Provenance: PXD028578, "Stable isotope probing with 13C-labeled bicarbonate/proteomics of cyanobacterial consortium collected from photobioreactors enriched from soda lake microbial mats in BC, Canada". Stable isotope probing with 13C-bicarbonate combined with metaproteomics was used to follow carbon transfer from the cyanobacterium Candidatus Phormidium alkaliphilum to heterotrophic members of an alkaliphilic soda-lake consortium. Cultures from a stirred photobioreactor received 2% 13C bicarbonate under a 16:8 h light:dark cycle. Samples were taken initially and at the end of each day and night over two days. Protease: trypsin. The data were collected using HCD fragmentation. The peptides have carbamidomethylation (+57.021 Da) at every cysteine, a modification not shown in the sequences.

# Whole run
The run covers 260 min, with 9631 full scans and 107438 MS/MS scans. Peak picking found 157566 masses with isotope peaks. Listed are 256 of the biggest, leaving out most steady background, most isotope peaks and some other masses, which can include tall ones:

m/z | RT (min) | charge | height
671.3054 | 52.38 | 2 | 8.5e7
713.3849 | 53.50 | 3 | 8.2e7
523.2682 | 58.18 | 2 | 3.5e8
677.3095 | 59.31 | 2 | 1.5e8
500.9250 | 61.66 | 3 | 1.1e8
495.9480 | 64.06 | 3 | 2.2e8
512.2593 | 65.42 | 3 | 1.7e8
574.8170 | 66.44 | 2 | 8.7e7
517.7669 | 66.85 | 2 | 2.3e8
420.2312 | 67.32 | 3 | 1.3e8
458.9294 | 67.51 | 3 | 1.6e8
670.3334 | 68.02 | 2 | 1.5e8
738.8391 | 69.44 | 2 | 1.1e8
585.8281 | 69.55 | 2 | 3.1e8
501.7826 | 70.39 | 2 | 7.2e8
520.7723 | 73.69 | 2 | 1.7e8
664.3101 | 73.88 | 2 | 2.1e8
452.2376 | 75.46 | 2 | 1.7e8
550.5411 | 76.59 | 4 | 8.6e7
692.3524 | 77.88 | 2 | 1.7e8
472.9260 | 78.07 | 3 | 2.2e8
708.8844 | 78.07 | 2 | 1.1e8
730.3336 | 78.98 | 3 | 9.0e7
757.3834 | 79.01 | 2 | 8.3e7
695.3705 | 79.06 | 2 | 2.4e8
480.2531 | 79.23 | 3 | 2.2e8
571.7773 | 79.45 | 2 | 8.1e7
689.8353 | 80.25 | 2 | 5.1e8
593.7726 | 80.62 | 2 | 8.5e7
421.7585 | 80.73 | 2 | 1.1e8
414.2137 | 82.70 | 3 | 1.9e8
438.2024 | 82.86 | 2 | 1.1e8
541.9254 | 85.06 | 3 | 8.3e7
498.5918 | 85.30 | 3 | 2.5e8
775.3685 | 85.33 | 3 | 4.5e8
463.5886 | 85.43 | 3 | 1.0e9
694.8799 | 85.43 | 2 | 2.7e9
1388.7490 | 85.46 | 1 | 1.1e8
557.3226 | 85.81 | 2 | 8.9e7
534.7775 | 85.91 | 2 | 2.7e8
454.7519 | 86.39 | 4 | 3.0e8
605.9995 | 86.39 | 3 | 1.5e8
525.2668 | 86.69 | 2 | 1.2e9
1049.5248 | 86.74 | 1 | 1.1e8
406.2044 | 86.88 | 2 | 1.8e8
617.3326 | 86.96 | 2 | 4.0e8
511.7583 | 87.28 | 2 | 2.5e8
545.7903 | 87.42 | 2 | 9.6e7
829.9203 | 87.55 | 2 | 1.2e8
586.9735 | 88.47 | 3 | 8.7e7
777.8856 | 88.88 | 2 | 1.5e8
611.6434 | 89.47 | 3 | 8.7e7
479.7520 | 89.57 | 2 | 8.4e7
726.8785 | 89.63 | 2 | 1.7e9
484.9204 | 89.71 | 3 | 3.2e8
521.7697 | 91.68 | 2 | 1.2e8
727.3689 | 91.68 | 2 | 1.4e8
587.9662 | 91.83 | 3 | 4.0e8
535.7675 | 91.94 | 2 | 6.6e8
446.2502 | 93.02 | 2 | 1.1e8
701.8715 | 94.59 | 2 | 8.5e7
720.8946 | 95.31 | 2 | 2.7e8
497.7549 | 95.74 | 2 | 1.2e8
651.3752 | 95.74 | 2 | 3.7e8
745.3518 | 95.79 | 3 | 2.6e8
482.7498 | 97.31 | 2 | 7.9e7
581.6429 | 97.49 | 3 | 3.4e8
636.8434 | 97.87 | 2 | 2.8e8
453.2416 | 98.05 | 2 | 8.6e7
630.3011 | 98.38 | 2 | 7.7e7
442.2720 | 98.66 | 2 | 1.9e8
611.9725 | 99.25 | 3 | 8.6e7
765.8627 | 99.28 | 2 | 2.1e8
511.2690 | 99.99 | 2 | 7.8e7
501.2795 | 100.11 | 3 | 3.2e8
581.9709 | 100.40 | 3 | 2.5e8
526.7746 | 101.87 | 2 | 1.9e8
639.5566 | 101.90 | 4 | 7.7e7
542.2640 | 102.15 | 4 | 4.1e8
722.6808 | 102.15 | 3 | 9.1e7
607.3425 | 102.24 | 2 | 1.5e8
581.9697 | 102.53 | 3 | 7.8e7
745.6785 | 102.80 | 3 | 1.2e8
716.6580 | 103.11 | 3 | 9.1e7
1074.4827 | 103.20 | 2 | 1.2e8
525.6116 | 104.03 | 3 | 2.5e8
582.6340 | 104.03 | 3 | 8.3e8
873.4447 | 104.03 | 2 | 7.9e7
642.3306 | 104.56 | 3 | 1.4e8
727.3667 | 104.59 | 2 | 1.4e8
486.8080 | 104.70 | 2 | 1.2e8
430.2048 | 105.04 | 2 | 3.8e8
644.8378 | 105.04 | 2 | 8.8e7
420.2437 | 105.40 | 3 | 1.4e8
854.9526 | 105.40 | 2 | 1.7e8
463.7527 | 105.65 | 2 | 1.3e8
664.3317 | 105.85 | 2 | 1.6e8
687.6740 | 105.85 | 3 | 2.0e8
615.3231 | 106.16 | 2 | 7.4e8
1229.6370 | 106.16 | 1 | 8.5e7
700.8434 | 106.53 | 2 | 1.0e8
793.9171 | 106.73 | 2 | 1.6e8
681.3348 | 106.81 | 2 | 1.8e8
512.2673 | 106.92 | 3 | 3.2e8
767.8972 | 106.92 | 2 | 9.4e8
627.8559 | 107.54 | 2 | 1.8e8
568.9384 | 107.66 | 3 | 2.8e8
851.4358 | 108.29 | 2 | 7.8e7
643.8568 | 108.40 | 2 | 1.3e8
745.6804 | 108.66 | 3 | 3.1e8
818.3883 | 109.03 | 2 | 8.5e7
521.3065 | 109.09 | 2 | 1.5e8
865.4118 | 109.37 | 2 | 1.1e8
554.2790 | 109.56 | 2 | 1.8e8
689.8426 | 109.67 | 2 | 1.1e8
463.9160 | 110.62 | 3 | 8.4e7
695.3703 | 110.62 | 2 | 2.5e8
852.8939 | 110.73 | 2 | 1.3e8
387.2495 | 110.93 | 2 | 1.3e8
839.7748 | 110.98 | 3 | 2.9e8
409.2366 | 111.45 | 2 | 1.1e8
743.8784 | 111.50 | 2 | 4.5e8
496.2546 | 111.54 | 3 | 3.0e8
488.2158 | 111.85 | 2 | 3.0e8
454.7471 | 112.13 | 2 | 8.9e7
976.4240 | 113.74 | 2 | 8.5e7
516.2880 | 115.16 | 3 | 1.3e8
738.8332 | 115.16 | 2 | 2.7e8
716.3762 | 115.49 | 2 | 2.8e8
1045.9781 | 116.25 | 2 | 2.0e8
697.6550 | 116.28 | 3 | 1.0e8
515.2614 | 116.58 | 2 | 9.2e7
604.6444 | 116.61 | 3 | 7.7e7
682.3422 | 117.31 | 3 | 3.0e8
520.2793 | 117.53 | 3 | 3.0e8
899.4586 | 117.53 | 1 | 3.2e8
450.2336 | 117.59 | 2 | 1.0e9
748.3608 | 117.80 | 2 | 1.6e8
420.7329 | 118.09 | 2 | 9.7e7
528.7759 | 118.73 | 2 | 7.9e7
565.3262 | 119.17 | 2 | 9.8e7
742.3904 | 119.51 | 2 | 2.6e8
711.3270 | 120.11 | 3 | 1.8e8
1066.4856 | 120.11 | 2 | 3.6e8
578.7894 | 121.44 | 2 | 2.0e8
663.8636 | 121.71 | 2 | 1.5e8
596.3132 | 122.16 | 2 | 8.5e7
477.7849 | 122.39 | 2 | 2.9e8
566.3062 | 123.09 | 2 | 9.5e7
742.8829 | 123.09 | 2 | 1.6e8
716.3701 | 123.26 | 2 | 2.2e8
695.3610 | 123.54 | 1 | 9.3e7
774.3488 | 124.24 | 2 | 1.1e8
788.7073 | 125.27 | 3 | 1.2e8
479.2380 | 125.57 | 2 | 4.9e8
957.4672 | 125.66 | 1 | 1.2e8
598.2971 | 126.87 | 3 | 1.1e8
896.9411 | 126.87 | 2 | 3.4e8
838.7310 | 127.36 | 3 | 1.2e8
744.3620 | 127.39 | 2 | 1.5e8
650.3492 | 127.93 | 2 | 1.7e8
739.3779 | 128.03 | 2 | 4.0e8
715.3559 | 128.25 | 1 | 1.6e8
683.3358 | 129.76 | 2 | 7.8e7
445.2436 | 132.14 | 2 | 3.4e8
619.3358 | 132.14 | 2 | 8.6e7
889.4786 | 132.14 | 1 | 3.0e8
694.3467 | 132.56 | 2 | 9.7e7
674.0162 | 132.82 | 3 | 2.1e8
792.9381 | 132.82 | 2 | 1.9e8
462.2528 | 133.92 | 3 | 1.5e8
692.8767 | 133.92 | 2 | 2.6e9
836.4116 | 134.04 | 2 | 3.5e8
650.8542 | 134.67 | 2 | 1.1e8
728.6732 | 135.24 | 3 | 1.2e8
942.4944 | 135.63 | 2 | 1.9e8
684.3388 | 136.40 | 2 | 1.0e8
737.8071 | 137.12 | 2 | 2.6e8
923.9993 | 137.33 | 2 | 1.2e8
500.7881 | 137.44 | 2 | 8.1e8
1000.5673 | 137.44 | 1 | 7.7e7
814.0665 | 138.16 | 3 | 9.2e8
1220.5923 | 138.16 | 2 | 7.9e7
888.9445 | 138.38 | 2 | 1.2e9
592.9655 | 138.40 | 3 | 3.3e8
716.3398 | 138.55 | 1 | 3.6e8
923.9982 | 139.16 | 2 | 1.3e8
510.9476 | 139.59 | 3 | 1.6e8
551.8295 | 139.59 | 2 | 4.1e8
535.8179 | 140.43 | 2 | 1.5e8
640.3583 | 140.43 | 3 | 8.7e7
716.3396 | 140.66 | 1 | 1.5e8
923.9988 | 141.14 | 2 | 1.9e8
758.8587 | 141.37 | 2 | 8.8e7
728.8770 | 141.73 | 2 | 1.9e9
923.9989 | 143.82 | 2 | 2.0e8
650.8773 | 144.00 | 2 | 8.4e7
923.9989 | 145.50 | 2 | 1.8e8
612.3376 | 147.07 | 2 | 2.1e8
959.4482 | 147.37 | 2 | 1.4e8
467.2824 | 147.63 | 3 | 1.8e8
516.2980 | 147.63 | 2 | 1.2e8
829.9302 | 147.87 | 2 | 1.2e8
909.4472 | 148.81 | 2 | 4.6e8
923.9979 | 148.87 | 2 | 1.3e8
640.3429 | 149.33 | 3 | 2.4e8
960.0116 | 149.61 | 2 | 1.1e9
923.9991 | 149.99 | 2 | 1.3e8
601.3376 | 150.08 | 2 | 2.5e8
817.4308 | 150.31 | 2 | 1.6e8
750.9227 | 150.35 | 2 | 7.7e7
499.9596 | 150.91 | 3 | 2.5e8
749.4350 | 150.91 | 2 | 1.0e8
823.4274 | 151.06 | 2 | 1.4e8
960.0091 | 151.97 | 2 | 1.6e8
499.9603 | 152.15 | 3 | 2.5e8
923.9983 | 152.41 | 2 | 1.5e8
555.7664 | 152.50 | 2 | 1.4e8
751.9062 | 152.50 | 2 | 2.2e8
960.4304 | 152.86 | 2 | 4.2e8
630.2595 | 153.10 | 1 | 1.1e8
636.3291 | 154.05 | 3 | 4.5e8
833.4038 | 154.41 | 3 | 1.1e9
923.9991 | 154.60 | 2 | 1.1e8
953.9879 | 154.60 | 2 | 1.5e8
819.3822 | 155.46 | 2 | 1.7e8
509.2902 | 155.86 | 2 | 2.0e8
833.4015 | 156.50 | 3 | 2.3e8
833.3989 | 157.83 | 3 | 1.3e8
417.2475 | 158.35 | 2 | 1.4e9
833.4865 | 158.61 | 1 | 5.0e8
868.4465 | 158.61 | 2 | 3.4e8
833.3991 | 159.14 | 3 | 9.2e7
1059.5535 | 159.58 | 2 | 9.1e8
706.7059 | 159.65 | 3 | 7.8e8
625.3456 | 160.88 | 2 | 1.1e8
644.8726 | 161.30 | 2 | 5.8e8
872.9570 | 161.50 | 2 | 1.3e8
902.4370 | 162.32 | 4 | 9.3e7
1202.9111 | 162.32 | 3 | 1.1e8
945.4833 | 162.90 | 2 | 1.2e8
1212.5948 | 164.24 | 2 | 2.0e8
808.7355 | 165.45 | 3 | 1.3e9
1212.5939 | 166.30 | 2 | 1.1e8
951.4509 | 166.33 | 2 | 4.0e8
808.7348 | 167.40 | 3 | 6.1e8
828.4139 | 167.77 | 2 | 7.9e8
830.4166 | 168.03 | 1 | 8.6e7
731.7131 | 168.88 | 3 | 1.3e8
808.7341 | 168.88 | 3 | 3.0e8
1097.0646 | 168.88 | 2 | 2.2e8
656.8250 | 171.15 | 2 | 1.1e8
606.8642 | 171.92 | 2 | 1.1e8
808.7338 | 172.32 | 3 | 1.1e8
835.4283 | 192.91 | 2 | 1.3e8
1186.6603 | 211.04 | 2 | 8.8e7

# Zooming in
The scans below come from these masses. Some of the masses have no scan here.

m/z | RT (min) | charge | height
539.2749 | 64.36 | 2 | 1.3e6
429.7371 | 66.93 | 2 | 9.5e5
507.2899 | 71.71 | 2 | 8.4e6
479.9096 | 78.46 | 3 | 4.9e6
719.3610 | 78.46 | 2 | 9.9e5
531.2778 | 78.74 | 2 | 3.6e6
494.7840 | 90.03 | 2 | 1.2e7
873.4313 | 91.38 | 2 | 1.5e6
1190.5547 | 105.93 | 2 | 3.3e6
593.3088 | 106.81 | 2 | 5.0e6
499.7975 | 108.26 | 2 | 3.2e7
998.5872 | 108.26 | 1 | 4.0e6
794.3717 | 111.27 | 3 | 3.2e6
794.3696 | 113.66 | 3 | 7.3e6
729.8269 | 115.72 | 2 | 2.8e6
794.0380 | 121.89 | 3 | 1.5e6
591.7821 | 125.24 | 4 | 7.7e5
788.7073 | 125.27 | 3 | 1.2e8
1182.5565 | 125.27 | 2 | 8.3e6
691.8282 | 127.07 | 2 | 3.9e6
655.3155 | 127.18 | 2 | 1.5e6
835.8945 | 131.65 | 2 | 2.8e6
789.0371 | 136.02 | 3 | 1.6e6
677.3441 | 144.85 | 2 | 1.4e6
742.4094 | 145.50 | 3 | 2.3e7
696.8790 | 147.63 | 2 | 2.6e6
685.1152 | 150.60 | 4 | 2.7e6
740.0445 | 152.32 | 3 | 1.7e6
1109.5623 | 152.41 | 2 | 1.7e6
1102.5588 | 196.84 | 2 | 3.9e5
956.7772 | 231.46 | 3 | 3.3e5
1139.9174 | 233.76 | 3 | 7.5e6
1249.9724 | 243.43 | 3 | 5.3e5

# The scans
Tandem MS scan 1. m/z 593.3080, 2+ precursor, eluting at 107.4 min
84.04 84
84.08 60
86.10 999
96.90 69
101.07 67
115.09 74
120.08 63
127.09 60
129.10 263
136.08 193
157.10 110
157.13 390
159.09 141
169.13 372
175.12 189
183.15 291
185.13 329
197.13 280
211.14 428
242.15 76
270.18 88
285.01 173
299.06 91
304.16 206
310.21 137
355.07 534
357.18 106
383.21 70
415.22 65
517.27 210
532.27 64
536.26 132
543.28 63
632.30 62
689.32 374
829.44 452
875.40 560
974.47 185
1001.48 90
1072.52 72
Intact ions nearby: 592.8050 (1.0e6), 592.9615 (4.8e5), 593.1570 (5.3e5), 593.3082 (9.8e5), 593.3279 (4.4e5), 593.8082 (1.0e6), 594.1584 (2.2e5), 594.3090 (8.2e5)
Peak identities: 175.12 y1 | 517.27 y5 | 632.30 y6 | 689.32 y7 | 875.40 y8 | 974.47 y9 | 536.26 y10++ | 211.14 b2 | 310.21 b3 | 183.15 a2 | 169.13 internal-PV-CO | 197.13 internal-PV | 383.21 internal-PVW | 86.10 Imm-L/I | 159.09 Imm-W
Sequences that fit:
1. LPVWGDGSPTR as its M+1 isotope, probability 0.99

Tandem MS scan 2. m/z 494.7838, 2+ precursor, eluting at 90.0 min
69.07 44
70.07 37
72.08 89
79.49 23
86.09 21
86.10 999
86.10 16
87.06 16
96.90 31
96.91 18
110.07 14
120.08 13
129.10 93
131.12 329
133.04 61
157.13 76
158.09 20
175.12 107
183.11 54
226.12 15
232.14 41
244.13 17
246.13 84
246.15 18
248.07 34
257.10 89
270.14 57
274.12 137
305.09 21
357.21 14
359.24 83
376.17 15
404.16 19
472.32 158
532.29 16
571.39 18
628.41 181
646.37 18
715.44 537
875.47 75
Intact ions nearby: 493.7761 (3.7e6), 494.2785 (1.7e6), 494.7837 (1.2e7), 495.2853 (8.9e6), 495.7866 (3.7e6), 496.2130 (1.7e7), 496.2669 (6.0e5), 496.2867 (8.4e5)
Peak identities: 175.12 y1 | 246.15 y2 | 359.24 y3 | 472.32 y4 | 571.39 y5 | 628.41 y6 | 715.44 y7 | 875.47 y8 | 274.12 b2 | 158.09 y1-NH3 | 246.13 a2 | 226.12 internal-SGV-H2O | 244.13 internal-SGV | 248.07 internal-CS | 305.09 internal-CSG | 357.21 internal-SGVI | 404.16 internal-CSGV | 72.08 Imm-V | 86.10 Imm-L/I | 133.04 Imm-C(cam)
Sequences that fit:
1. ICSGVILAR, probability 0.99

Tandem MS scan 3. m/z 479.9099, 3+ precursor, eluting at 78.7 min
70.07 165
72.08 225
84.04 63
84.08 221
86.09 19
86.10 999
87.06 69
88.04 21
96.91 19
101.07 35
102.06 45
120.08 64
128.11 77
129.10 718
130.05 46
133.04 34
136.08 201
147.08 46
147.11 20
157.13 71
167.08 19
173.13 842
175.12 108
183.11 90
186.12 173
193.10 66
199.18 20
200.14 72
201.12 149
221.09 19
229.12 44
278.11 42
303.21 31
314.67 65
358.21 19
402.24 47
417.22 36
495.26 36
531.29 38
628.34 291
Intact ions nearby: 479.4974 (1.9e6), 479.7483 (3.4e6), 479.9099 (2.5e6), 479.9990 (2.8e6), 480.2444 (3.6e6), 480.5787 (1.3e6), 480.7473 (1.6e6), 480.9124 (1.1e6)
Peak identities: 147.11 y1 | 303.21 y2 | 417.22 y6++ | 495.26 y8++ | 229.12 b2 | 129.10 y1-H2O | 200.14 y3-NH3++ | 201.12 a2 | 278.11 internal-GYG | 72.08 Imm-V | 84.04 Imm-E-H2O | 84.08 Imm-K-NH3 | 86.10 Imm-L/I | 88.04 Imm-D | 101.07 Imm-Q | 102.06 Imm-E | 133.04 Imm-C(cam) | 136.08 Imm-Y
Sequences that fit:
1. LDGYGVCQELRK, probability 0.90

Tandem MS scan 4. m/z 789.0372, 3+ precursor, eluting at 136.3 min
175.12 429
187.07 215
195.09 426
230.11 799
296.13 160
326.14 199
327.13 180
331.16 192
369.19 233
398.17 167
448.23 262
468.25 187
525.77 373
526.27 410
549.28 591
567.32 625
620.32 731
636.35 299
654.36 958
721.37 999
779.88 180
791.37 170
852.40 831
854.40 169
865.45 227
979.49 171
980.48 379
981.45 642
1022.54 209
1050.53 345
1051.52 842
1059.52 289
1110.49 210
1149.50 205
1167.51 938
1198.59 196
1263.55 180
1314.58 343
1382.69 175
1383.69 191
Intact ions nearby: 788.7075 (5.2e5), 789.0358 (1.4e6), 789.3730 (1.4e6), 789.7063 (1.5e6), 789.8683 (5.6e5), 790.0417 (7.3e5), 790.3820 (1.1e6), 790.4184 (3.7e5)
Peak identities: 175.12 y1 | 448.23 y3 | 549.28 y4 | 620.32 y5 | 721.37 y6 | 852.40 y7 | 981.45 y8 | 1110.49 y9 | 1167.51 y10 | 1314.58 y11 | 369.19 b3 | 468.25 b4 | 567.32 b5 | 654.36 b6 | 865.45 b9 | 980.48 b10 | 1051.52 b11 | 1198.59 b12 | 1149.50 y10-H2O | 636.35 b6-H2O | 187.07 internal-N(+0.98)A | 398.17 internal-PGGN(+0.98)A
Sequences that fit:
1. RPDVVSPGGN(+0.98)AFGEEMTATCLR, probability 0.80
2. RPDVVSPGGNAFGEEMTATCLR as its M+1 isotope, probability 0.15
A deamidated peptide is hard to tell from a heavier isotope of the unmodified one.

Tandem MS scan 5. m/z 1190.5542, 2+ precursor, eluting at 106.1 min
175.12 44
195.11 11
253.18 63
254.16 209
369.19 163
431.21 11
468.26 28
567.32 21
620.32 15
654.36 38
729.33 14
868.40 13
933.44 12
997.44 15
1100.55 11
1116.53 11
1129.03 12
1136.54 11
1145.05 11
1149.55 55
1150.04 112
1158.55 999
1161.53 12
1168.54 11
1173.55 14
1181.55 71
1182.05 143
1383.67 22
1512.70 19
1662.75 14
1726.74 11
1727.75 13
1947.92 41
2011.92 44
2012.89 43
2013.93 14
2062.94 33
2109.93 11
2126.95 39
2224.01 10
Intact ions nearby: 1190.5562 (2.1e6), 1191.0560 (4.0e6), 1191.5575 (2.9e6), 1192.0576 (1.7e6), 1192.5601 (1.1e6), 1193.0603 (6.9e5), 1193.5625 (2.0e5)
Peak identities: 175.12 y1 | 620.32 y5 | 868.40 y7 | 997.44 y8 | 1726.74 y16 | 2011.92 y19 | 2126.95 y20 | 2224.01 y21 | 254.16 b2 | 369.19 b3 | 468.26 b4 | 567.32 b5 | 654.36 b6 | 1383.67 b14 | 1512.70 b15 | 431.21 y3-NH3 | 933.44 y8-CH4SO | 1662.75 y16-CH4SO | 1947.92 y19-CH4SO | 2062.94 y20-CH4SO | 2109.93 y20-NH3 | 1158.55 parent-CH4SO++ | 1181.55 parent-H2O++ | 1182.05 parent-NH3++ | 1727.75 y16 13C
Sequences that fit:
1. RPDVVSPGGNAFGEEM(+15.99)TATCLR, probability 0.90

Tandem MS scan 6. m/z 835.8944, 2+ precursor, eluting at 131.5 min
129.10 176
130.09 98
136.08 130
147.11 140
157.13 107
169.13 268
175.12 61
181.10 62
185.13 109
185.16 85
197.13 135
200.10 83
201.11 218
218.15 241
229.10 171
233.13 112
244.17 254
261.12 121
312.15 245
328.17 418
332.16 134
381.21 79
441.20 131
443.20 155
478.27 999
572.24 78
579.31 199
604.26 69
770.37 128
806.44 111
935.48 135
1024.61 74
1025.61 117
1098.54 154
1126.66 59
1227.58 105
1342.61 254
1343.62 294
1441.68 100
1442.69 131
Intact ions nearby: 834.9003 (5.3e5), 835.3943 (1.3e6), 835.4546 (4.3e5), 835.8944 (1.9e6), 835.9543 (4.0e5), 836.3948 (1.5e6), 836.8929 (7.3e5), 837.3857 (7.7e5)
Peak identities: 147.11 y1 | 218.15 y2 | 381.21 y3 | 478.27 y4 | 579.31 y5 | 806.44 y7 | 935.48 y8 | 1098.54 y9 | 1227.58 y10 | 1342.61 y11 | 1441.68 y12 | 229.10 b2 | 328.17 b3 | 443.20 b4 | 572.24 b5 | 129.10 y1-H2O | 130.09 y1-NH3 | 201.11 a2 | 169.13 internal-PV-CO | 197.13 internal-PV | 233.13 internal-PY-CO | 261.12 internal-PY | 312.15 internal-PVD | 332.16 internal-PYA | 441.20 internal-PVDE | 604.26 internal-PVDEY | 136.08 Imm-Y | 1343.62 y11 13C | 1442.69 y12 13C
Sequences that fit:
1. MPVDEYENLTPYAK as its M+1 isotope, probability 0.99

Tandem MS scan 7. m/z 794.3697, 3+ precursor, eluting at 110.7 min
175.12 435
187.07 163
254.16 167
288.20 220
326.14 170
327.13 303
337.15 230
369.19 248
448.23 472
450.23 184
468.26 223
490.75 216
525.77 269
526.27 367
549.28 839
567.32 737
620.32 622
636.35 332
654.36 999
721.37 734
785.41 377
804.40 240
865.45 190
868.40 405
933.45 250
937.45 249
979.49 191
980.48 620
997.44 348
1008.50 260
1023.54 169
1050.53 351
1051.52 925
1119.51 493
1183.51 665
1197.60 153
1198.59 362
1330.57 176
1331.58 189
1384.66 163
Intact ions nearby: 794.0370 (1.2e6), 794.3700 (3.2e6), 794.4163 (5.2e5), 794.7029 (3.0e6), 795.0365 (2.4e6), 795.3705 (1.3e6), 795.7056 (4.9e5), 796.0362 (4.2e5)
Relative to scan 5, the neutral mass is about 0.99 Da heavier. Recurring here: that scan's b3, b4, b5, b6, y1, y5, y7 and y8. Moved by the same mass: scan 5's b14 to 1384.66.
Peak identities: 175.12 y1 | 288.20 y2 | 448.23 y3 | 549.28 y4 | 620.32 y5 | 721.37 y6 | 868.40 y7 | 997.44 y8 | 1183.51 y10 | 1330.57 y11 | 254.16 b2 | 369.19 b3 | 468.26 b4 | 567.32 b5 | 654.36 b6 | 865.45 b9 | 980.48 b10 | 1051.52 b11 | 1198.59 b12 | 1384.66 b14 | 804.40 y7-CH4SO | 933.45 y8-CH4SO | 1119.51 y10-CH4SO | 636.35 b6-H2O | 187.07 internal-N(+0.98)A | 327.13 internal-PGGN(+0.98) | 1331.58 y11 13C
Sequences that fit:
1. RPDVVSPGGN(+0.98)AFGEEM(+15.99)TATCLR, probability 0.80
2. RPDVVSPGGNAFGEEM(+15.99)TATCLR as its M+1 isotope, probability 0.15
A deamidated peptide is hard to tell from a heavier isotope of the unmodified one.

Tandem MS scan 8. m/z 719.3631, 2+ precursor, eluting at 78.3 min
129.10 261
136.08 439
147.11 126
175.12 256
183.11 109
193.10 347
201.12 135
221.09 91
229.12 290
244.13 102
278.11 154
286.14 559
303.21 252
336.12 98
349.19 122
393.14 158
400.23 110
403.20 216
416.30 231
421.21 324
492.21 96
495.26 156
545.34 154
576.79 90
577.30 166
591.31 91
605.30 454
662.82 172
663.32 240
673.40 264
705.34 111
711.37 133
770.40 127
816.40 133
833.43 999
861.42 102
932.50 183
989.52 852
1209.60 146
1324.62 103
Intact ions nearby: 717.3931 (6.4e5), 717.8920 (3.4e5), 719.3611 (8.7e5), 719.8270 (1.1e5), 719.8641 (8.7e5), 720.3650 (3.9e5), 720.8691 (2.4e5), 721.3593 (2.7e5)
Same neutral mass as scan 3, in a different charge state and at about the same time. The peaks in common include scan 3's b2, y1, y2 and y8++.
Peak identities: 147.11 y1 | 303.21 y2 | 416.30 y3 | 545.34 y4 | 673.40 y5 | 833.43 y6 | 932.50 y7 | 989.52 y8 | 495.26 y8++ | 576.79 y9++ | 1209.60 y10 | 1324.62 y11 | 662.82 y11++ | 229.12 b2 | 286.14 b3 | 129.10 y1-H2O | 816.40 y6-NH3 | 201.12 a2 | 193.10 internal-GY-CO | 221.09 internal-GY | 278.11 internal-GYG | 336.12 internal-DGY | 393.14 internal-DGYG | 136.08 Imm-Y | 663.32 y11++ 13C
Sequences that fit:
1. LDGYGVCQELRK, probability 0.99

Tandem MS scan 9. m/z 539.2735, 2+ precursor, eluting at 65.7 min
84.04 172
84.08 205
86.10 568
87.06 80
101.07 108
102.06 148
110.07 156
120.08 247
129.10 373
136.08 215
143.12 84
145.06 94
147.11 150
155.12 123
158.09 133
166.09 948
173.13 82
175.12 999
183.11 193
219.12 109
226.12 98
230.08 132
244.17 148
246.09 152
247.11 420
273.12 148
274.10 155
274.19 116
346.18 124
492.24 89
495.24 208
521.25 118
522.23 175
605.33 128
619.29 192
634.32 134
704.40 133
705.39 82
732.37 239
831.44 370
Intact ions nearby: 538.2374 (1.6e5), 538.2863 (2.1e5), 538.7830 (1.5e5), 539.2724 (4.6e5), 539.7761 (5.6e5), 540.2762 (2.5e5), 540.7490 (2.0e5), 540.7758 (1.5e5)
Peak identities: 147.11 y1 | 244.17 y2 | 732.37 y6 | 831.44 y7 | 247.11 b2 | 346.18 b3 | 619.29 b5 | 129.10 y1-H2O | 183.11 b2-CH4SO | 219.12 a2 | 84.08 Imm-K-NH3 | 86.10 Imm-L/I | 87.06 Imm-N
Sequences that fit:
1. VM(+15.99)VICTNPK, probability 0.99

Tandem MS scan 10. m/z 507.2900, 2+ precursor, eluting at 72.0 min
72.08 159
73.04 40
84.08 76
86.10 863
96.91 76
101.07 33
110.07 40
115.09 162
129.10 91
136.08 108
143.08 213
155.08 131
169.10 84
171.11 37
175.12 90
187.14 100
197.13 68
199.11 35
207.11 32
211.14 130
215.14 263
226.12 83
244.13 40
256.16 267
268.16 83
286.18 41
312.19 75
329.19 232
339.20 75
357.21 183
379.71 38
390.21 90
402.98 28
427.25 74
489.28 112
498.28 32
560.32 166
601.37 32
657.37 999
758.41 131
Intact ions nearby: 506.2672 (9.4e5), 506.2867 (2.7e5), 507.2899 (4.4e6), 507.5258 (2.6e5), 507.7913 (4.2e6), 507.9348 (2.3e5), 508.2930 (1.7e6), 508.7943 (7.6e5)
Peak identities: 175.12 y1 | 390.21 y4 | 489.28 y5 | 560.32 y6 | 657.37 y7 | 329.19 y7++ | 758.41 y8 | 379.71 y8++ | 143.08 b2 | 256.16 b3 | 357.21 b4 | 427.25 y9-H2O++ | 339.20 b4-H2O | 115.09 a2 | 498.28 parent-H2O++ | 169.10 internal-PA | 171.11 internal-AV | 187.14 internal-LT-CO | 197.13 internal-LT-H2O | 199.11 internal-TP | 215.14 internal-LT | 268.16 internal-PAV | 286.18 internal-ALT | 312.19 internal-LTP | 72.08 Imm-V | 86.10 Imm-L/I
Sequences that fit:
1. AALTPAVSAGR, probability 0.99

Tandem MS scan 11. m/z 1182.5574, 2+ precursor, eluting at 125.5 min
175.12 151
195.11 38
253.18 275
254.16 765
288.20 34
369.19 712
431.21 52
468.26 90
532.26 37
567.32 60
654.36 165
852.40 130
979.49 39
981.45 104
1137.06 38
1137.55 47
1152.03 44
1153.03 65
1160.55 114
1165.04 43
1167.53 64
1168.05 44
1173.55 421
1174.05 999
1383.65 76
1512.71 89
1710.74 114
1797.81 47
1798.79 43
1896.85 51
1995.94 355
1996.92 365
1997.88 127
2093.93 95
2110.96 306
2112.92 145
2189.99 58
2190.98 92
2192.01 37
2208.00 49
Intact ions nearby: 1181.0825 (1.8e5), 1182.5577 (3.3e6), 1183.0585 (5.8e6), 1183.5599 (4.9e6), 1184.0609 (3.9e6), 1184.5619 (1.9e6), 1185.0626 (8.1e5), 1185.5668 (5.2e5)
Compared with scan 5, this peptide measures about 15.99 Da lighter. The peaks in common include scan 5's b2, b3, b4, b5, b6, b14, b15 and y1. Moved by the same mass: that scan's y7 to 852.40, y8 to 981.45, y16 to 1710.74, y19 to 1995.94, y20 to 2110.96.
Peak identities: 175.12 y1 | 288.20 y2 | 852.40 y7 | 981.45 y8 | 1710.74 y16 | 1896.85 y18 | 1995.94 y19 | 2110.96 y20 | 2208.00 y21 | 254.16 b2 | 369.19 b3 | 468.26 b4 | 567.32 b5 | 654.36 b6 | 979.49 b10 | 1383.65 b14 | 1512.71 b15 | 2189.99 b21 | 431.21 y3-NH3 | 532.26 y4-NH3 | 2093.93 y20-NH3 | 2190.98 y21-NH3 | 1173.55 parent-H2O++ | 1174.05 parent-NH3++
Sequences that fit:
1. RPDVVSPGGNAFGEEMTATCLR, probability 0.99

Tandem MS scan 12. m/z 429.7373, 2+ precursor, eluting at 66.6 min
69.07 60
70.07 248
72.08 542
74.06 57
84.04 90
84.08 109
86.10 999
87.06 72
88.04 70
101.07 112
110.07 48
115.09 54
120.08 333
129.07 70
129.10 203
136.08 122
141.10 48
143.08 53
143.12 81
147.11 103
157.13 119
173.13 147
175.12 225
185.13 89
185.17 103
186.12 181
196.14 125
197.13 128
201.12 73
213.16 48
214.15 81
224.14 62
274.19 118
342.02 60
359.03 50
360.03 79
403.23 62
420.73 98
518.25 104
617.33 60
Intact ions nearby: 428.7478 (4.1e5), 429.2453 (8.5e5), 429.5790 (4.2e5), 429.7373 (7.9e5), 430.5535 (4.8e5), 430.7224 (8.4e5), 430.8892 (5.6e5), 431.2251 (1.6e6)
Peak identities: 175.12 y1 | 274.19 y2 | 403.23 y3 | 518.25 y4 | 617.33 y5 | 224.14 b2-H2O | 101.07 a1 | 214.15 a2 | 420.73 parent-H2O++ | 185.17 internal-LV-CO | 213.16 internal-LV | 72.08 Imm-V | 84.04 Imm-E-H2O | 86.10 Imm-L/I | 88.04 Imm-D
Sequences that fit:
1. QLVDEVR, probability 0.99

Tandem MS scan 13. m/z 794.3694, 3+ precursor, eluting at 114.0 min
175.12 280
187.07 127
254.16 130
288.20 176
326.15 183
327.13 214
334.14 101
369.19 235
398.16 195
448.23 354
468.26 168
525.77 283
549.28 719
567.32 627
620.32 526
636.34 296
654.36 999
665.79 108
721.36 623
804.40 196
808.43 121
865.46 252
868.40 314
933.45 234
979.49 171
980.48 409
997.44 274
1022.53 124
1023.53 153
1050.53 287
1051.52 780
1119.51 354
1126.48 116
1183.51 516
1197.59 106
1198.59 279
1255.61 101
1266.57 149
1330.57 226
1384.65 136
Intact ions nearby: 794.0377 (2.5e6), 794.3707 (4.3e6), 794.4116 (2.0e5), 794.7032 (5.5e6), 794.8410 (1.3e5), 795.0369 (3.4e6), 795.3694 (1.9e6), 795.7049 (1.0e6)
Against scan 5, the neutral mass is about 0.99 Da heavier. Shared peaks include scan 5's b3, b4, b5, b6, y1, y5, y7 and y8. Shifted by that mass: that scan's b14 to 1384.65.
Peak identities: 175.12 y1 | 288.20 y2 | 448.23 y3 | 549.28 y4 | 620.32 y5 | 721.36 y6 | 868.40 y7 | 997.44 y8 | 1126.48 y9 | 1183.51 y10 | 1330.57 y11 | 665.79 y11++ | 254.16 b2 | 369.19 b3 | 468.26 b4 | 567.32 b5 | 654.36 b6 | 808.43 b8 | 865.46 b9 | 980.48 b10 | 1051.52 b11 | 1198.59 b12 | 1255.61 b13 | 1384.65 b14 | 804.40 y7-CH4SO | 933.45 y8-CH4SO | 1119.51 y10-CH4SO | 1266.57 y11-CH4SO | 636.34 b6-H2O | 187.07 internal-N(+0.98)A | 327.13 internal-PGGN(+0.98) | 334.14 internal-N(+0.98)AF | 398.16 internal-PGGN(+0.98)A
Sequences that fit:
1. RPDVVSPGGN(+0.98)AFGEEM(+15.99)TATCLR, probability 0.80
2. RPDVVSPGGNAFGEEM(+15.99)TATCLR as its M+1 isotope, probability 0.15
A deamidated peptide is hard to tell from a heavier isotope of the unmodified one.

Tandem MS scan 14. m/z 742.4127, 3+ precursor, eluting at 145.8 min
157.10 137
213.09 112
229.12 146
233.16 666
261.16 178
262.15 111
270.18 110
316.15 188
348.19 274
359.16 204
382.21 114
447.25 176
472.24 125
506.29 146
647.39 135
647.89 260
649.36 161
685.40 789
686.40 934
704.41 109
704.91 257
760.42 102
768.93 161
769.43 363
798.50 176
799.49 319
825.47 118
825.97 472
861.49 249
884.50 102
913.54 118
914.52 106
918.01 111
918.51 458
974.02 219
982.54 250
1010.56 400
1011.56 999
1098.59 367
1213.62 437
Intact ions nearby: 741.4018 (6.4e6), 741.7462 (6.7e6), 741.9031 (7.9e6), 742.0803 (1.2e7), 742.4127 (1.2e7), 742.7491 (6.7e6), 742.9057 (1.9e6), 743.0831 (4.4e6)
Peak identities: -
Sequences that fit: none found

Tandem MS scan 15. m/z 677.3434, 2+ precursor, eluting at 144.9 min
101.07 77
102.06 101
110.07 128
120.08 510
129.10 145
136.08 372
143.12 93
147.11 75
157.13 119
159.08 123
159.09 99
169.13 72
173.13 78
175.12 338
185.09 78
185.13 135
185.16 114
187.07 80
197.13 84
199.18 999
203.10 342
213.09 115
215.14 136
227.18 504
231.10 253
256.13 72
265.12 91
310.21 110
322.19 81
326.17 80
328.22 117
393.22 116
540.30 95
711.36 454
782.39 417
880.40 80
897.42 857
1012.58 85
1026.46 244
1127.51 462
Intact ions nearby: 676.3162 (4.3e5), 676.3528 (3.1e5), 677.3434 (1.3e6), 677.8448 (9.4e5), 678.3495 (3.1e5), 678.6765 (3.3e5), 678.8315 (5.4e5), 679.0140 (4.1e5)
Peak identities: -
Sequences that fit: not identified

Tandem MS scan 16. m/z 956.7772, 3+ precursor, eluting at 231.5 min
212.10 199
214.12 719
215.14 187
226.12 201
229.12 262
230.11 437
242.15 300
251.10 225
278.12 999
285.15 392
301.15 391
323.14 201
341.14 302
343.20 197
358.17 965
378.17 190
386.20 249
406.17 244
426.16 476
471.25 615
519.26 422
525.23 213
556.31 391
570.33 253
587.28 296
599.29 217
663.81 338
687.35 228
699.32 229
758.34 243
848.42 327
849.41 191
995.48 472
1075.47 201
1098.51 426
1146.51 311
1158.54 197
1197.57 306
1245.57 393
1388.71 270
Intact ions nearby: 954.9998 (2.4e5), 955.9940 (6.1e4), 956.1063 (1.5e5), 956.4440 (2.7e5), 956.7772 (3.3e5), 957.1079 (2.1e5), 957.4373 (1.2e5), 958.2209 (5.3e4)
Peak identities: -
Sequences that fit: unknown

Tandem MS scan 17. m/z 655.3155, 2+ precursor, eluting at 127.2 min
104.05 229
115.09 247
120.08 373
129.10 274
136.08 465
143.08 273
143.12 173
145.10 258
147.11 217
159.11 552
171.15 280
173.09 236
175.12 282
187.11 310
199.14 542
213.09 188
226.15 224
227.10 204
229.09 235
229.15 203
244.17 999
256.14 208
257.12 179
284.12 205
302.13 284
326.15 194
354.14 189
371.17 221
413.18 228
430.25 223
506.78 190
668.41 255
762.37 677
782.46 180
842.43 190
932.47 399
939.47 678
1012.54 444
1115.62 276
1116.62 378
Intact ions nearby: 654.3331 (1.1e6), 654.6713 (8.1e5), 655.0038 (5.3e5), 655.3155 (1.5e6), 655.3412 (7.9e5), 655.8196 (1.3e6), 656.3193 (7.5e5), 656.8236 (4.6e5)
Peak identities: 147.11 y1 | 244.17 y2 | 430.25 y3 | 939.47 y7 | 143.08 b2 | 257.12 b3 | 371.17 b4 | 129.10 y1-H2O | 226.15 y2-H2O | 354.14 b4-NH3 | 115.09 a2 | 326.15 internal-NNP | 413.18 internal-WPE
Sequences that fit:
1. AANNPWPEWPK, probability 0.90

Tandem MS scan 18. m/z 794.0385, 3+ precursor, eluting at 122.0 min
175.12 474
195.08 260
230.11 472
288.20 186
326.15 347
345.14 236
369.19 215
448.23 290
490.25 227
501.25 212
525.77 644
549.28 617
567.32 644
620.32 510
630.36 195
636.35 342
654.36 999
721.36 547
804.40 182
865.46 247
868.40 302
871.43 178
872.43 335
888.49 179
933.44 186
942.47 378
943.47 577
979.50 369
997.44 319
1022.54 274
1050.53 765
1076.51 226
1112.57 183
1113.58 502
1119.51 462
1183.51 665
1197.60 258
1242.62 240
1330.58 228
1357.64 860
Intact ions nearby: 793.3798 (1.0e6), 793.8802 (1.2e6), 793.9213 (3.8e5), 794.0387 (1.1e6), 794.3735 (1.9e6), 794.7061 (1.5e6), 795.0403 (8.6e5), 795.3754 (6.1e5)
The same neutral mass as scan 5, in a different charge state, but 16 min later. The peaks in common include scan 5's b3, b5, b6, y1, y5, y7 and y8.
Peak identities: 175.12 y1 | 288.20 y2 | 448.23 y3 | 549.28 y4 | 620.32 y5 | 721.36 y6 | 868.40 y7 | 997.44 y8 | 1183.51 y10 | 1330.58 y11 | 369.19 b3 | 567.32 b5 | 654.36 b6 | 865.46 b9 | 979.50 b10 | 490.25 b10++ | 1050.53 b11 | 525.77 b11++ | 1197.60 b12 | 804.40 y7-CH4SO | 933.44 y8-CH4SO | 1119.51 y10-CH4SO | 636.35 b6-H2O | 1022.54 a11 | 326.15 internal-PGGN
Sequences that fit:
1. RPDVVSPGGNAFGEEM(+15.99)TATCLR, probability 0.99
Looks chimeric with: TQDEGLAQELYYR (2+, m/z 793.38): 230.11 b2 | 345.14 b3 | 501.25 y3 | 871.43 y6 | 942.47 y7 | 1112.57 y9

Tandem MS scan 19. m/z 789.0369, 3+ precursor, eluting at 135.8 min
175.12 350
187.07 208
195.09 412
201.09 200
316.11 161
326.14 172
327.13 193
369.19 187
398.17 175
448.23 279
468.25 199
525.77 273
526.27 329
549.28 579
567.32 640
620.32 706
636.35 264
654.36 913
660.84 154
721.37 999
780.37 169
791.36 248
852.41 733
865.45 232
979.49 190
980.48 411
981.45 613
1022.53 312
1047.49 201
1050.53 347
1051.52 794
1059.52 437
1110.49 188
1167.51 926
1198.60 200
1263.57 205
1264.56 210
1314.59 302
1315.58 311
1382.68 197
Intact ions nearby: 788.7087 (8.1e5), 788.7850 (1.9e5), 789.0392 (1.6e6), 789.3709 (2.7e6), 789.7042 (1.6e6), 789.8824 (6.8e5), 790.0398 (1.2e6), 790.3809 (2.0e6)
Compared with scan 11, this peptide measures about 0.99 Da heavier. The peaks in common include that scan's b3, b4, b5, b6, y1, y7 and y8. Moved by the same mass: scan 11's b10 to 980.48.
Peak identities: 175.12 y1 | 448.23 y3 | 549.28 y4 | 620.32 y5 | 721.37 y6 | 852.41 y7 | 981.45 y8 | 1110.49 y9 | 1167.51 y10 | 1314.59 y11 | 369.19 b3 | 468.25 b4 | 567.32 b5 | 654.36 b6 | 865.45 b9 | 980.48 b10 | 1051.52 b11 | 1198.60 b12 | 636.35 b6-H2O | 187.07 internal-N(+0.98)A | 316.11 internal-GEE | 327.13 internal-PGGN(+0.98) | 398.17 internal-PGGN(+0.98)A | 1315.58 y11 13C
Sequences that fit:
1. RPDVVSPGGN(+0.98)AFGEEMTATCLR, probability 0.80
2. RPDVVSPGGNAFGEEMTATCLR as its M+1 isotope, probability 0.15
A deamidated peptide is hard to tell from a heavier isotope of the unmodified one.

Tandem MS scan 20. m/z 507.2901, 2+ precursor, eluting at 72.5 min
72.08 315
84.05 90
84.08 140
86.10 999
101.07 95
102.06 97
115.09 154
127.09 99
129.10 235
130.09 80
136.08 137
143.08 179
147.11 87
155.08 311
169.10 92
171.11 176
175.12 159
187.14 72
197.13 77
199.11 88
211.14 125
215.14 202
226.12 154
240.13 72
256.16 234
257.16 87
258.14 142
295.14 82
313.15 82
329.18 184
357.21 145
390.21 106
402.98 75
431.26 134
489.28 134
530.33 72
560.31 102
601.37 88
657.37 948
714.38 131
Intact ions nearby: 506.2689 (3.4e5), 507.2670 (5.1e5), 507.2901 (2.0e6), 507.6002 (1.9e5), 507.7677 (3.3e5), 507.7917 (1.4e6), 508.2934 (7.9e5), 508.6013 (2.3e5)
Same precursor as scan 10. The peaks in common include scan 10's b3, b4, y1, y4, y5, y6, y7 and y7++.
Peak identities: 175.12 y1 | 390.21 y4 | 489.28 y5 | 560.31 y6 | 657.37 y7 | 329.18 y7++ | 143.08 b2 | 256.16 b3 | 357.21 b4 | 115.09 a2 | 169.10 internal-PA | 171.11 internal-AV | 187.14 internal-LT-CO | 197.13 internal-LT-H2O | 199.11 internal-TP | 215.14 internal-LT | 240.13 internal-AVS-H2O | 258.14 internal-AVS | 72.08 Imm-V | 86.10 Imm-L/I
Sequences that fit:
1. AALTPAVSAGR, probability 0.99

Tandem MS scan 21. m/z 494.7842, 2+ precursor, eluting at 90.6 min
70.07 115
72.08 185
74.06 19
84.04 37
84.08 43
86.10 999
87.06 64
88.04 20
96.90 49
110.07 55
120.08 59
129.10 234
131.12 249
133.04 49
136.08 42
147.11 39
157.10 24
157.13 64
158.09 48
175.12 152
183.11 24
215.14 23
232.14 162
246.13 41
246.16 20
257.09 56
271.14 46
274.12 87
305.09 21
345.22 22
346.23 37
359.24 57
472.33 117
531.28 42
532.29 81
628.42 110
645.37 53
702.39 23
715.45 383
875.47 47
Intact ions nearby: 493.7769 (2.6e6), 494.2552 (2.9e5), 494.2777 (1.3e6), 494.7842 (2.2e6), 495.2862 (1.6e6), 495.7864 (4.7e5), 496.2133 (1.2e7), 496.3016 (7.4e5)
Same precursor as scan 2. Shared peaks include that scan's b2, y1, y2, y3, y4, y6, y7 and y8.
Peak identities: 175.12 y1 | 246.16 y2 | 359.24 y3 | 472.33 y4 | 628.42 y6 | 715.45 y7 | 875.47 y8 | 274.12 b2 | 158.09 y1-NH3 | 246.13 a2 | 129.10 internal-GV-CO | 157.10 internal-GV | 305.09 internal-CSG | 72.08 Imm-V | 86.10 Imm-L/I | 133.04 Imm-C(cam)
Sequences that fit:
1. ICSGVILAR, probability 0.99

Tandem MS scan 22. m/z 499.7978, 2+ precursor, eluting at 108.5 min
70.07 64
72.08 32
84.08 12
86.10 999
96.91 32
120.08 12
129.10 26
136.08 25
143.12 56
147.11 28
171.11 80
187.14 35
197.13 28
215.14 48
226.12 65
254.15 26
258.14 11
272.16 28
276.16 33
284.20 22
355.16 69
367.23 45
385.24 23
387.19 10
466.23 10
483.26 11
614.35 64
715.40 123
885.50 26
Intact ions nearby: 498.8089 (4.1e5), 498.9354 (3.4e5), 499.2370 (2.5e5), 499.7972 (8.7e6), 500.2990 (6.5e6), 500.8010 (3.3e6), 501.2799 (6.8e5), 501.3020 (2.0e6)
Peak identities: 147.11 y1 | 276.16 y2 | 614.35 y5 | 715.40 y6 | 885.50 y8 | 171.11 b2 | 284.20 b3 | 385.24 b4 | 129.10 y1-H2O | 258.14 y2-H2O | 387.19 y3-NH3 | 483.26 y4-H2O | 367.23 b4-H2O | 143.12 a2 | 187.14 internal-IT-CO | 197.13 internal-IT-H2O | 215.14 internal-IT | 226.12 internal-PQ | 254.15 internal-GIT-H2O | 272.16 internal-GIT | 355.16 internal-PQE | 70.07 Imm-P | 84.08 Imm-K-NH3 | 86.10 Imm-L/I
Sequences that fit:
1. LGITLPQEK, probability 0.99

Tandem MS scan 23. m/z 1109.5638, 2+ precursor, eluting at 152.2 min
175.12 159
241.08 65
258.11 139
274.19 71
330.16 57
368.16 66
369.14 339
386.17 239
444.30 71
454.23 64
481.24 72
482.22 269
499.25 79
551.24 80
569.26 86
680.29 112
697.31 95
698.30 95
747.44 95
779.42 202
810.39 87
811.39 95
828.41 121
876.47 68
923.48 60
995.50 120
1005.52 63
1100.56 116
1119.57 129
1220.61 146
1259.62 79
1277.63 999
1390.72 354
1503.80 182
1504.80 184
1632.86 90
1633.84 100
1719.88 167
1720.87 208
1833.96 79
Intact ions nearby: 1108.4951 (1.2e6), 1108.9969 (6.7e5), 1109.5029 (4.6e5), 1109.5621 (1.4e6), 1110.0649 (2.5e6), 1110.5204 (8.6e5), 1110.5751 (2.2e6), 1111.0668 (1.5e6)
Peak identities: -
Sequences that fit: unassigned

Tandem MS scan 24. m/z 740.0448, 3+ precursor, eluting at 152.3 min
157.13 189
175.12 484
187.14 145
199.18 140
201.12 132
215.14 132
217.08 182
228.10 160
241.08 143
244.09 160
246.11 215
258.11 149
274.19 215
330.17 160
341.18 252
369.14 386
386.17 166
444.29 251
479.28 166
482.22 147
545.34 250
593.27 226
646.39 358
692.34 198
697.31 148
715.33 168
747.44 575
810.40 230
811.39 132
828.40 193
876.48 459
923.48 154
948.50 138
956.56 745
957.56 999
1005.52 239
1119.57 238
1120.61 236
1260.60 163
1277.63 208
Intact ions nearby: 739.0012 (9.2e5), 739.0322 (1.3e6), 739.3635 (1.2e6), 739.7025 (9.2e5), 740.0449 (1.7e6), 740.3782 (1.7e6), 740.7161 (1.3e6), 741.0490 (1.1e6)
Peak identities: -
Sequences that fit: no peptide assigned

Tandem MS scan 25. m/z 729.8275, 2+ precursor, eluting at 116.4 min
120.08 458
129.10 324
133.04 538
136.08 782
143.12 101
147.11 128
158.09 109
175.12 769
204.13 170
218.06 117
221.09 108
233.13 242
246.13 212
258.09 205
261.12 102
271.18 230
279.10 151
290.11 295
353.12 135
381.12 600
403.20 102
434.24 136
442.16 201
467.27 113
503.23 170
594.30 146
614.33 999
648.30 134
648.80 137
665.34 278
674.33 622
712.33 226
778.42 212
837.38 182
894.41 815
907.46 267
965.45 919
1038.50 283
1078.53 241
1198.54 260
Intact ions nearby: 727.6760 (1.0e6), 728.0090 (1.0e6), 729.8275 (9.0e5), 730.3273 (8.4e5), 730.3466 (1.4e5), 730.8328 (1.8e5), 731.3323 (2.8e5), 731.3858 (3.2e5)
Peak identities: 175.12 y1 | 594.30 y5 | 665.34 y6 | 778.42 y7 | 907.46 y8 | 1038.50 y9 | 1198.54 y10 | 648.30 y11++ | 261.12 b2 | 158.09 y1-NH3 | 233.13 a2 | 133.04 Imm-C(cam) | 136.08 Imm-Y | 648.80 y11++ 13C
Sequences that fit:
1. YPCMELAYQAGR, probability 0.99

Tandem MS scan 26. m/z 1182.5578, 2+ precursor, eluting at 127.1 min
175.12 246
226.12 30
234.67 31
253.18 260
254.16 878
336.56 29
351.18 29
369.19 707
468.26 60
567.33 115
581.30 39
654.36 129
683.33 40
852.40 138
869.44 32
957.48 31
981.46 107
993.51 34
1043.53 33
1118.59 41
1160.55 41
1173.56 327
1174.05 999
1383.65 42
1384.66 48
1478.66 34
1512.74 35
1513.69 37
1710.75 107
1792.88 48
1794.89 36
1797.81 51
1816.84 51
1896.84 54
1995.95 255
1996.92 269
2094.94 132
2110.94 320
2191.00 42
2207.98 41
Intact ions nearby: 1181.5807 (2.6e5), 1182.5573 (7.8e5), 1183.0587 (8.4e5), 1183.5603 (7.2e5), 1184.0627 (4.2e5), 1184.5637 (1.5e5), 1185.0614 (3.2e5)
Same precursor as scan 11, but 2 min later. The peaks in common include that scan's y1, y7, y8, y16, y18, y19, y20 and y21.
Peak identities: 175.12 y1 | 852.40 y7 | 981.46 y8 | 1710.75 y16 | 1797.81 y17 | 1896.84 y18 | 1995.95 y19 | 2110.94 y20 | 2207.98 y21 | 254.16 b2 | 369.19 b3 | 468.26 b4 | 567.33 b5 | 654.36 b6 | 1383.65 b14 | 1512.74 b15 | 2191.00 y21-NH3 | 351.18 b3-H2O | 683.33 b14-H2O++ | 1173.56 parent-H2O++ | 1174.05 parent-NH3++ | 1384.66 b14 13C
Sequences that fit:
1. RPDVVSPGGNAFGEEMTATCLR, probability 0.90

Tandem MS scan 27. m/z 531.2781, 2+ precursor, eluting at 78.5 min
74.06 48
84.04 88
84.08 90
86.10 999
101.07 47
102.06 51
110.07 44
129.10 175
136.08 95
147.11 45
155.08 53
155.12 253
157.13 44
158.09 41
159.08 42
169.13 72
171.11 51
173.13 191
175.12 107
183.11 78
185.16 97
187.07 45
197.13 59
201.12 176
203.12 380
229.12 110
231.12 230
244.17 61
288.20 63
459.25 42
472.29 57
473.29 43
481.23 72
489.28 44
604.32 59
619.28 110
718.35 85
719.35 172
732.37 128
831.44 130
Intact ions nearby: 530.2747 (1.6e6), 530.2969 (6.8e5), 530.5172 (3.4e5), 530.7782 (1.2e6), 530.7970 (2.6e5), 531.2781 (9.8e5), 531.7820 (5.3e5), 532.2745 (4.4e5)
Relative to scan 9, the neutral mass is about 15.99 Da lighter. Recurring here: scan 9's y1, y2, y6 and y7. Moved by the same mass: scan 9's b2 to 231.12.
Peak identities: 147.11 y1 | 244.17 y2 | 459.25 y4 | 619.28 y5 | 732.37 y6 | 831.44 y7 | 231.12 b2 | 129.10 y1-H2O | 203.12 a2 | 74.06 Imm-T | 84.08 Imm-K-NH3 | 86.10 Imm-L/I
Sequences that fit:
1. VMVICTNPK, probability 0.99

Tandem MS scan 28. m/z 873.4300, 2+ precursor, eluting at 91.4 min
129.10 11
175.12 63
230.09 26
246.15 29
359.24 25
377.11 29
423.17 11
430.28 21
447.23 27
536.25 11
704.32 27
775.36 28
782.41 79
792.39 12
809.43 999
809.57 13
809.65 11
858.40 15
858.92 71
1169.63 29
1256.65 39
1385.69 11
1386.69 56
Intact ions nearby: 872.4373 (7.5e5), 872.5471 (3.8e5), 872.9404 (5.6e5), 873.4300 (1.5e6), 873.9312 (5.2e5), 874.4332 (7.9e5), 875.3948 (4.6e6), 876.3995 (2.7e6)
Peak identities: 175.12 y1 | 246.15 y2 | 359.24 y3 | 430.28 y4 | 1169.63 y11 | 1256.65 y12 | 377.11 b4
Sequences that fit:
1. M(+15.99)GGDLSGGQQQQLAIAR, probability 0.90

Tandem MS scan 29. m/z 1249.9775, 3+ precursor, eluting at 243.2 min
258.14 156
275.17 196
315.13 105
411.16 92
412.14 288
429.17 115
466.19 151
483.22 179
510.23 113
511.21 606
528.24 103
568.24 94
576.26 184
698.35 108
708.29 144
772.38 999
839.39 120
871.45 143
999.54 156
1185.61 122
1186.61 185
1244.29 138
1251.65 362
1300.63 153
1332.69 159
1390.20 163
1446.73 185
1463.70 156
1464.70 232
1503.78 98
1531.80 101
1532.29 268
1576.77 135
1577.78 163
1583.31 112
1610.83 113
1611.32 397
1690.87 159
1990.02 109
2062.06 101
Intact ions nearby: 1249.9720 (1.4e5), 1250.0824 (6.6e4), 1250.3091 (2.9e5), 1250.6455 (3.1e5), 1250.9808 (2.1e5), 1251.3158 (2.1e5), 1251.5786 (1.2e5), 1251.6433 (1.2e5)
Peak identities: 275.17 y2 | 576.26 y5 | 772.38 y7 | 871.45 y8 | 999.54 y9 | 1185.61 y11 | 1300.63 y12 | 1463.70 y13 | 1576.77 y14 | 315.13 b3 | 429.17 b4 | 528.24 b5 | 258.14 y2-NH3 | 411.16 b4-H2O | 412.14 b4-NH3 | 510.23 b5-H2O | 511.21 b5-NH3 | 568.24 b6-NH3 | 839.39 b9-NH3 | 1577.78 b30-NH3++ | 1186.61 y11 13C | 1464.70 y13 13C
Sequences that fit:
1. QGENVGTGLLDYPVLMAADILLYDADKVPVGEDQK as its M+1 isotope, probability 0.90

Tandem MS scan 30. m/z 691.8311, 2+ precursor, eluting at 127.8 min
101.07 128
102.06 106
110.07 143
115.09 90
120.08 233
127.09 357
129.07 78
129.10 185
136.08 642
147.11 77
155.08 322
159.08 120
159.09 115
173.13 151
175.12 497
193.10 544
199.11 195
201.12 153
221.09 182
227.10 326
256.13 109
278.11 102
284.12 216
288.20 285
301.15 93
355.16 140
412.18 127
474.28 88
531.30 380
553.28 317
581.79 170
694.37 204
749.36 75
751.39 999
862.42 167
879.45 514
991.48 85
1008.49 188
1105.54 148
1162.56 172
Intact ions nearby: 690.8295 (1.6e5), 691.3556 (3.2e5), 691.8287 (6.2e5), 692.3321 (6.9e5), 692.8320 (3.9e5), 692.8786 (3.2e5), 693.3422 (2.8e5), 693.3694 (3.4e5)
Peak identities: 175.12 y1 | 288.20 y2 | 474.28 y3 | 531.30 y4 | 694.37 y5 | 751.39 y6 | 879.45 y7 | 1008.49 y8 | 1105.54 y9 | 553.28 y9++ | 1162.56 y10 | 581.79 y10++ | 221.09 b2 | 278.11 b3 | 862.42 y7-NH3 | 193.10 a2 | 127.09 internal-GP-CO | 155.08 internal-GP | 199.11 internal-PE-CO | 227.10 internal-PE | 284.12 internal-GPE | 355.16 internal-PEQ | 412.18 internal-GPEQ | 101.07 Imm-Q | 102.06 Imm-E | 136.08 Imm-Y | 159.09 Imm-W
Sequences that fit:
1. GYGPEQGYGWLR, probability 0.99

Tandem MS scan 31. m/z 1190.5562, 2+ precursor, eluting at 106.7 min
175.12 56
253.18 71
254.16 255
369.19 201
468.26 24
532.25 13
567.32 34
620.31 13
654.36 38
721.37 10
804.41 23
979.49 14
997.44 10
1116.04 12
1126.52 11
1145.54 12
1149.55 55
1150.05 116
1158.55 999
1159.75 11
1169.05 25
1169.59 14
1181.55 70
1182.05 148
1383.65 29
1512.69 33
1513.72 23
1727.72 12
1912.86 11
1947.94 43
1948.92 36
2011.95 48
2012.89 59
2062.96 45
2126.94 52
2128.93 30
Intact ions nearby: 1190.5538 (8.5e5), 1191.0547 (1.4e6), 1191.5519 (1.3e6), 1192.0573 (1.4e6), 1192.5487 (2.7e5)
The same precursor as scan 5. Shared peaks include scan 5's b5, b6, b14, b15, y1, y5, y8 and y20.
Peak identities: 175.12 y1 | 620.31 y5 | 721.37 y6 | 997.44 y8 | 1912.86 y18 | 2126.94 y20 | 254.16 b2 | 369.19 b3 | 468.26 b4 | 567.32 b5 | 654.36 b6 | 979.49 b10 | 1383.65 b14 | 1512.69 b15 | 532.25 y4-NH3 | 804.41 y7-CH4SO | 1158.55 parent-CH4SO++ | 1181.55 parent-H2O++ | 1182.05 parent-NH3++
Sequences that fit:
1. RPDVVSPGGNAFGEEM(+15.99)TATCLR, probability 0.99

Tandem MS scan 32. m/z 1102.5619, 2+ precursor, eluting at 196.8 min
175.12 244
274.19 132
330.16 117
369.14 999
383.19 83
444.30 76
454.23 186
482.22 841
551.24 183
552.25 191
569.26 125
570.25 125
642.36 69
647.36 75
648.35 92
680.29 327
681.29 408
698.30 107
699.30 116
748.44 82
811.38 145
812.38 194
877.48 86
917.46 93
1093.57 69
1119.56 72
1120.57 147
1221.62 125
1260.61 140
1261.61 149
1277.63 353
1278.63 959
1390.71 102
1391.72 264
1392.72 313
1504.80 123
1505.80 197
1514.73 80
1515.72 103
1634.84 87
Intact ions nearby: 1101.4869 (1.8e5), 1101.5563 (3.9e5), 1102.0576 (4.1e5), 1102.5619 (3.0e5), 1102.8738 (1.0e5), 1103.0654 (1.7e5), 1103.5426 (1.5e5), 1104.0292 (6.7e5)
Peak identities: 175.12 y1 | 274.19 y2 | 444.30 y4 | 1119.56 y10 | 1277.63 y12 | 1390.71 y13 | 1260.61 y12-NH3 | 1093.57 parent-H2O++ | 1261.61 y12-NH3 13C
Sequences that fit:
1. QDQLSELIGTNEETTTGIVR, probability 0.90

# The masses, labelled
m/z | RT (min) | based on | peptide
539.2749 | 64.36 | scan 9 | VM(+15.99)VICTNPK
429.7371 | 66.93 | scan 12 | QLVDEVR
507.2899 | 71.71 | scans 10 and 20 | AALTPAVSAGR
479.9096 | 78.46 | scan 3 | LDGYGVCQELRK
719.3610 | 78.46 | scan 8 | LDGYGVCQELRK
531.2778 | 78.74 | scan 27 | VMVICTNPK
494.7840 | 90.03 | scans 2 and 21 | ICSGVILAR
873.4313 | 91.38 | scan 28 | M(+15.99)GGDLSGGQQQQLAIAR
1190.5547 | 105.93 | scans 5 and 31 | RPDVVSPGGNAFGEEM(+15.99)TATCLR
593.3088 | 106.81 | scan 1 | LPVWGDGSPTR as its M+1 isotope
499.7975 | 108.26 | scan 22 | LGITLPQEK
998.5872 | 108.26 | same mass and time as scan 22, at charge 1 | LGITLPQEK
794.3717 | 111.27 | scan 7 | RPDVVSPGGN(+0.98)AFGEEM(+15.99)TATCLR (uncertain)
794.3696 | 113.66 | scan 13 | RPDVVSPGGN(+0.98)AFGEEM(+15.99)TATCLR (uncertain)
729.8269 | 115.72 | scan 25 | YPCMELAYQAGR
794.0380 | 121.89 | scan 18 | RPDVVSPGGNAFGEEM(+15.99)TATCLR
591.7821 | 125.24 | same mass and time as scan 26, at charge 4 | RPDVVSPGGNAFGEEMTATCLR
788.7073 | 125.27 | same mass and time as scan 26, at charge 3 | RPDVVSPGGNAFGEEMTATCLR
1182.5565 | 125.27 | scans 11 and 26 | RPDVVSPGGNAFGEEMTATCLR
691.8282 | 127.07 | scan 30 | GYGPEQGYGWLR
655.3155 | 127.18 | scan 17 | AANNPWPEWPK
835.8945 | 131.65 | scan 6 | MPVDEYENLTPYAK as its M+1 isotope
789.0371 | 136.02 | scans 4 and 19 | RPDVVSPGGN(+0.98)AFGEEMTATCLR (uncertain)
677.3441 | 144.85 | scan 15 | no label
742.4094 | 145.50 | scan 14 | no label
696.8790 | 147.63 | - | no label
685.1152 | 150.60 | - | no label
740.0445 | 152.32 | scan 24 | no label
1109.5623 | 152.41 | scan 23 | no label
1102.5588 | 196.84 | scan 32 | QDQLSELIGTNEETTTGIVR
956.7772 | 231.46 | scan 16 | no label
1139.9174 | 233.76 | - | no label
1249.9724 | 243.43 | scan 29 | QGENVGTGLLDYPVLMAADILLYDADKVPVGEDQK as its M+1 isotope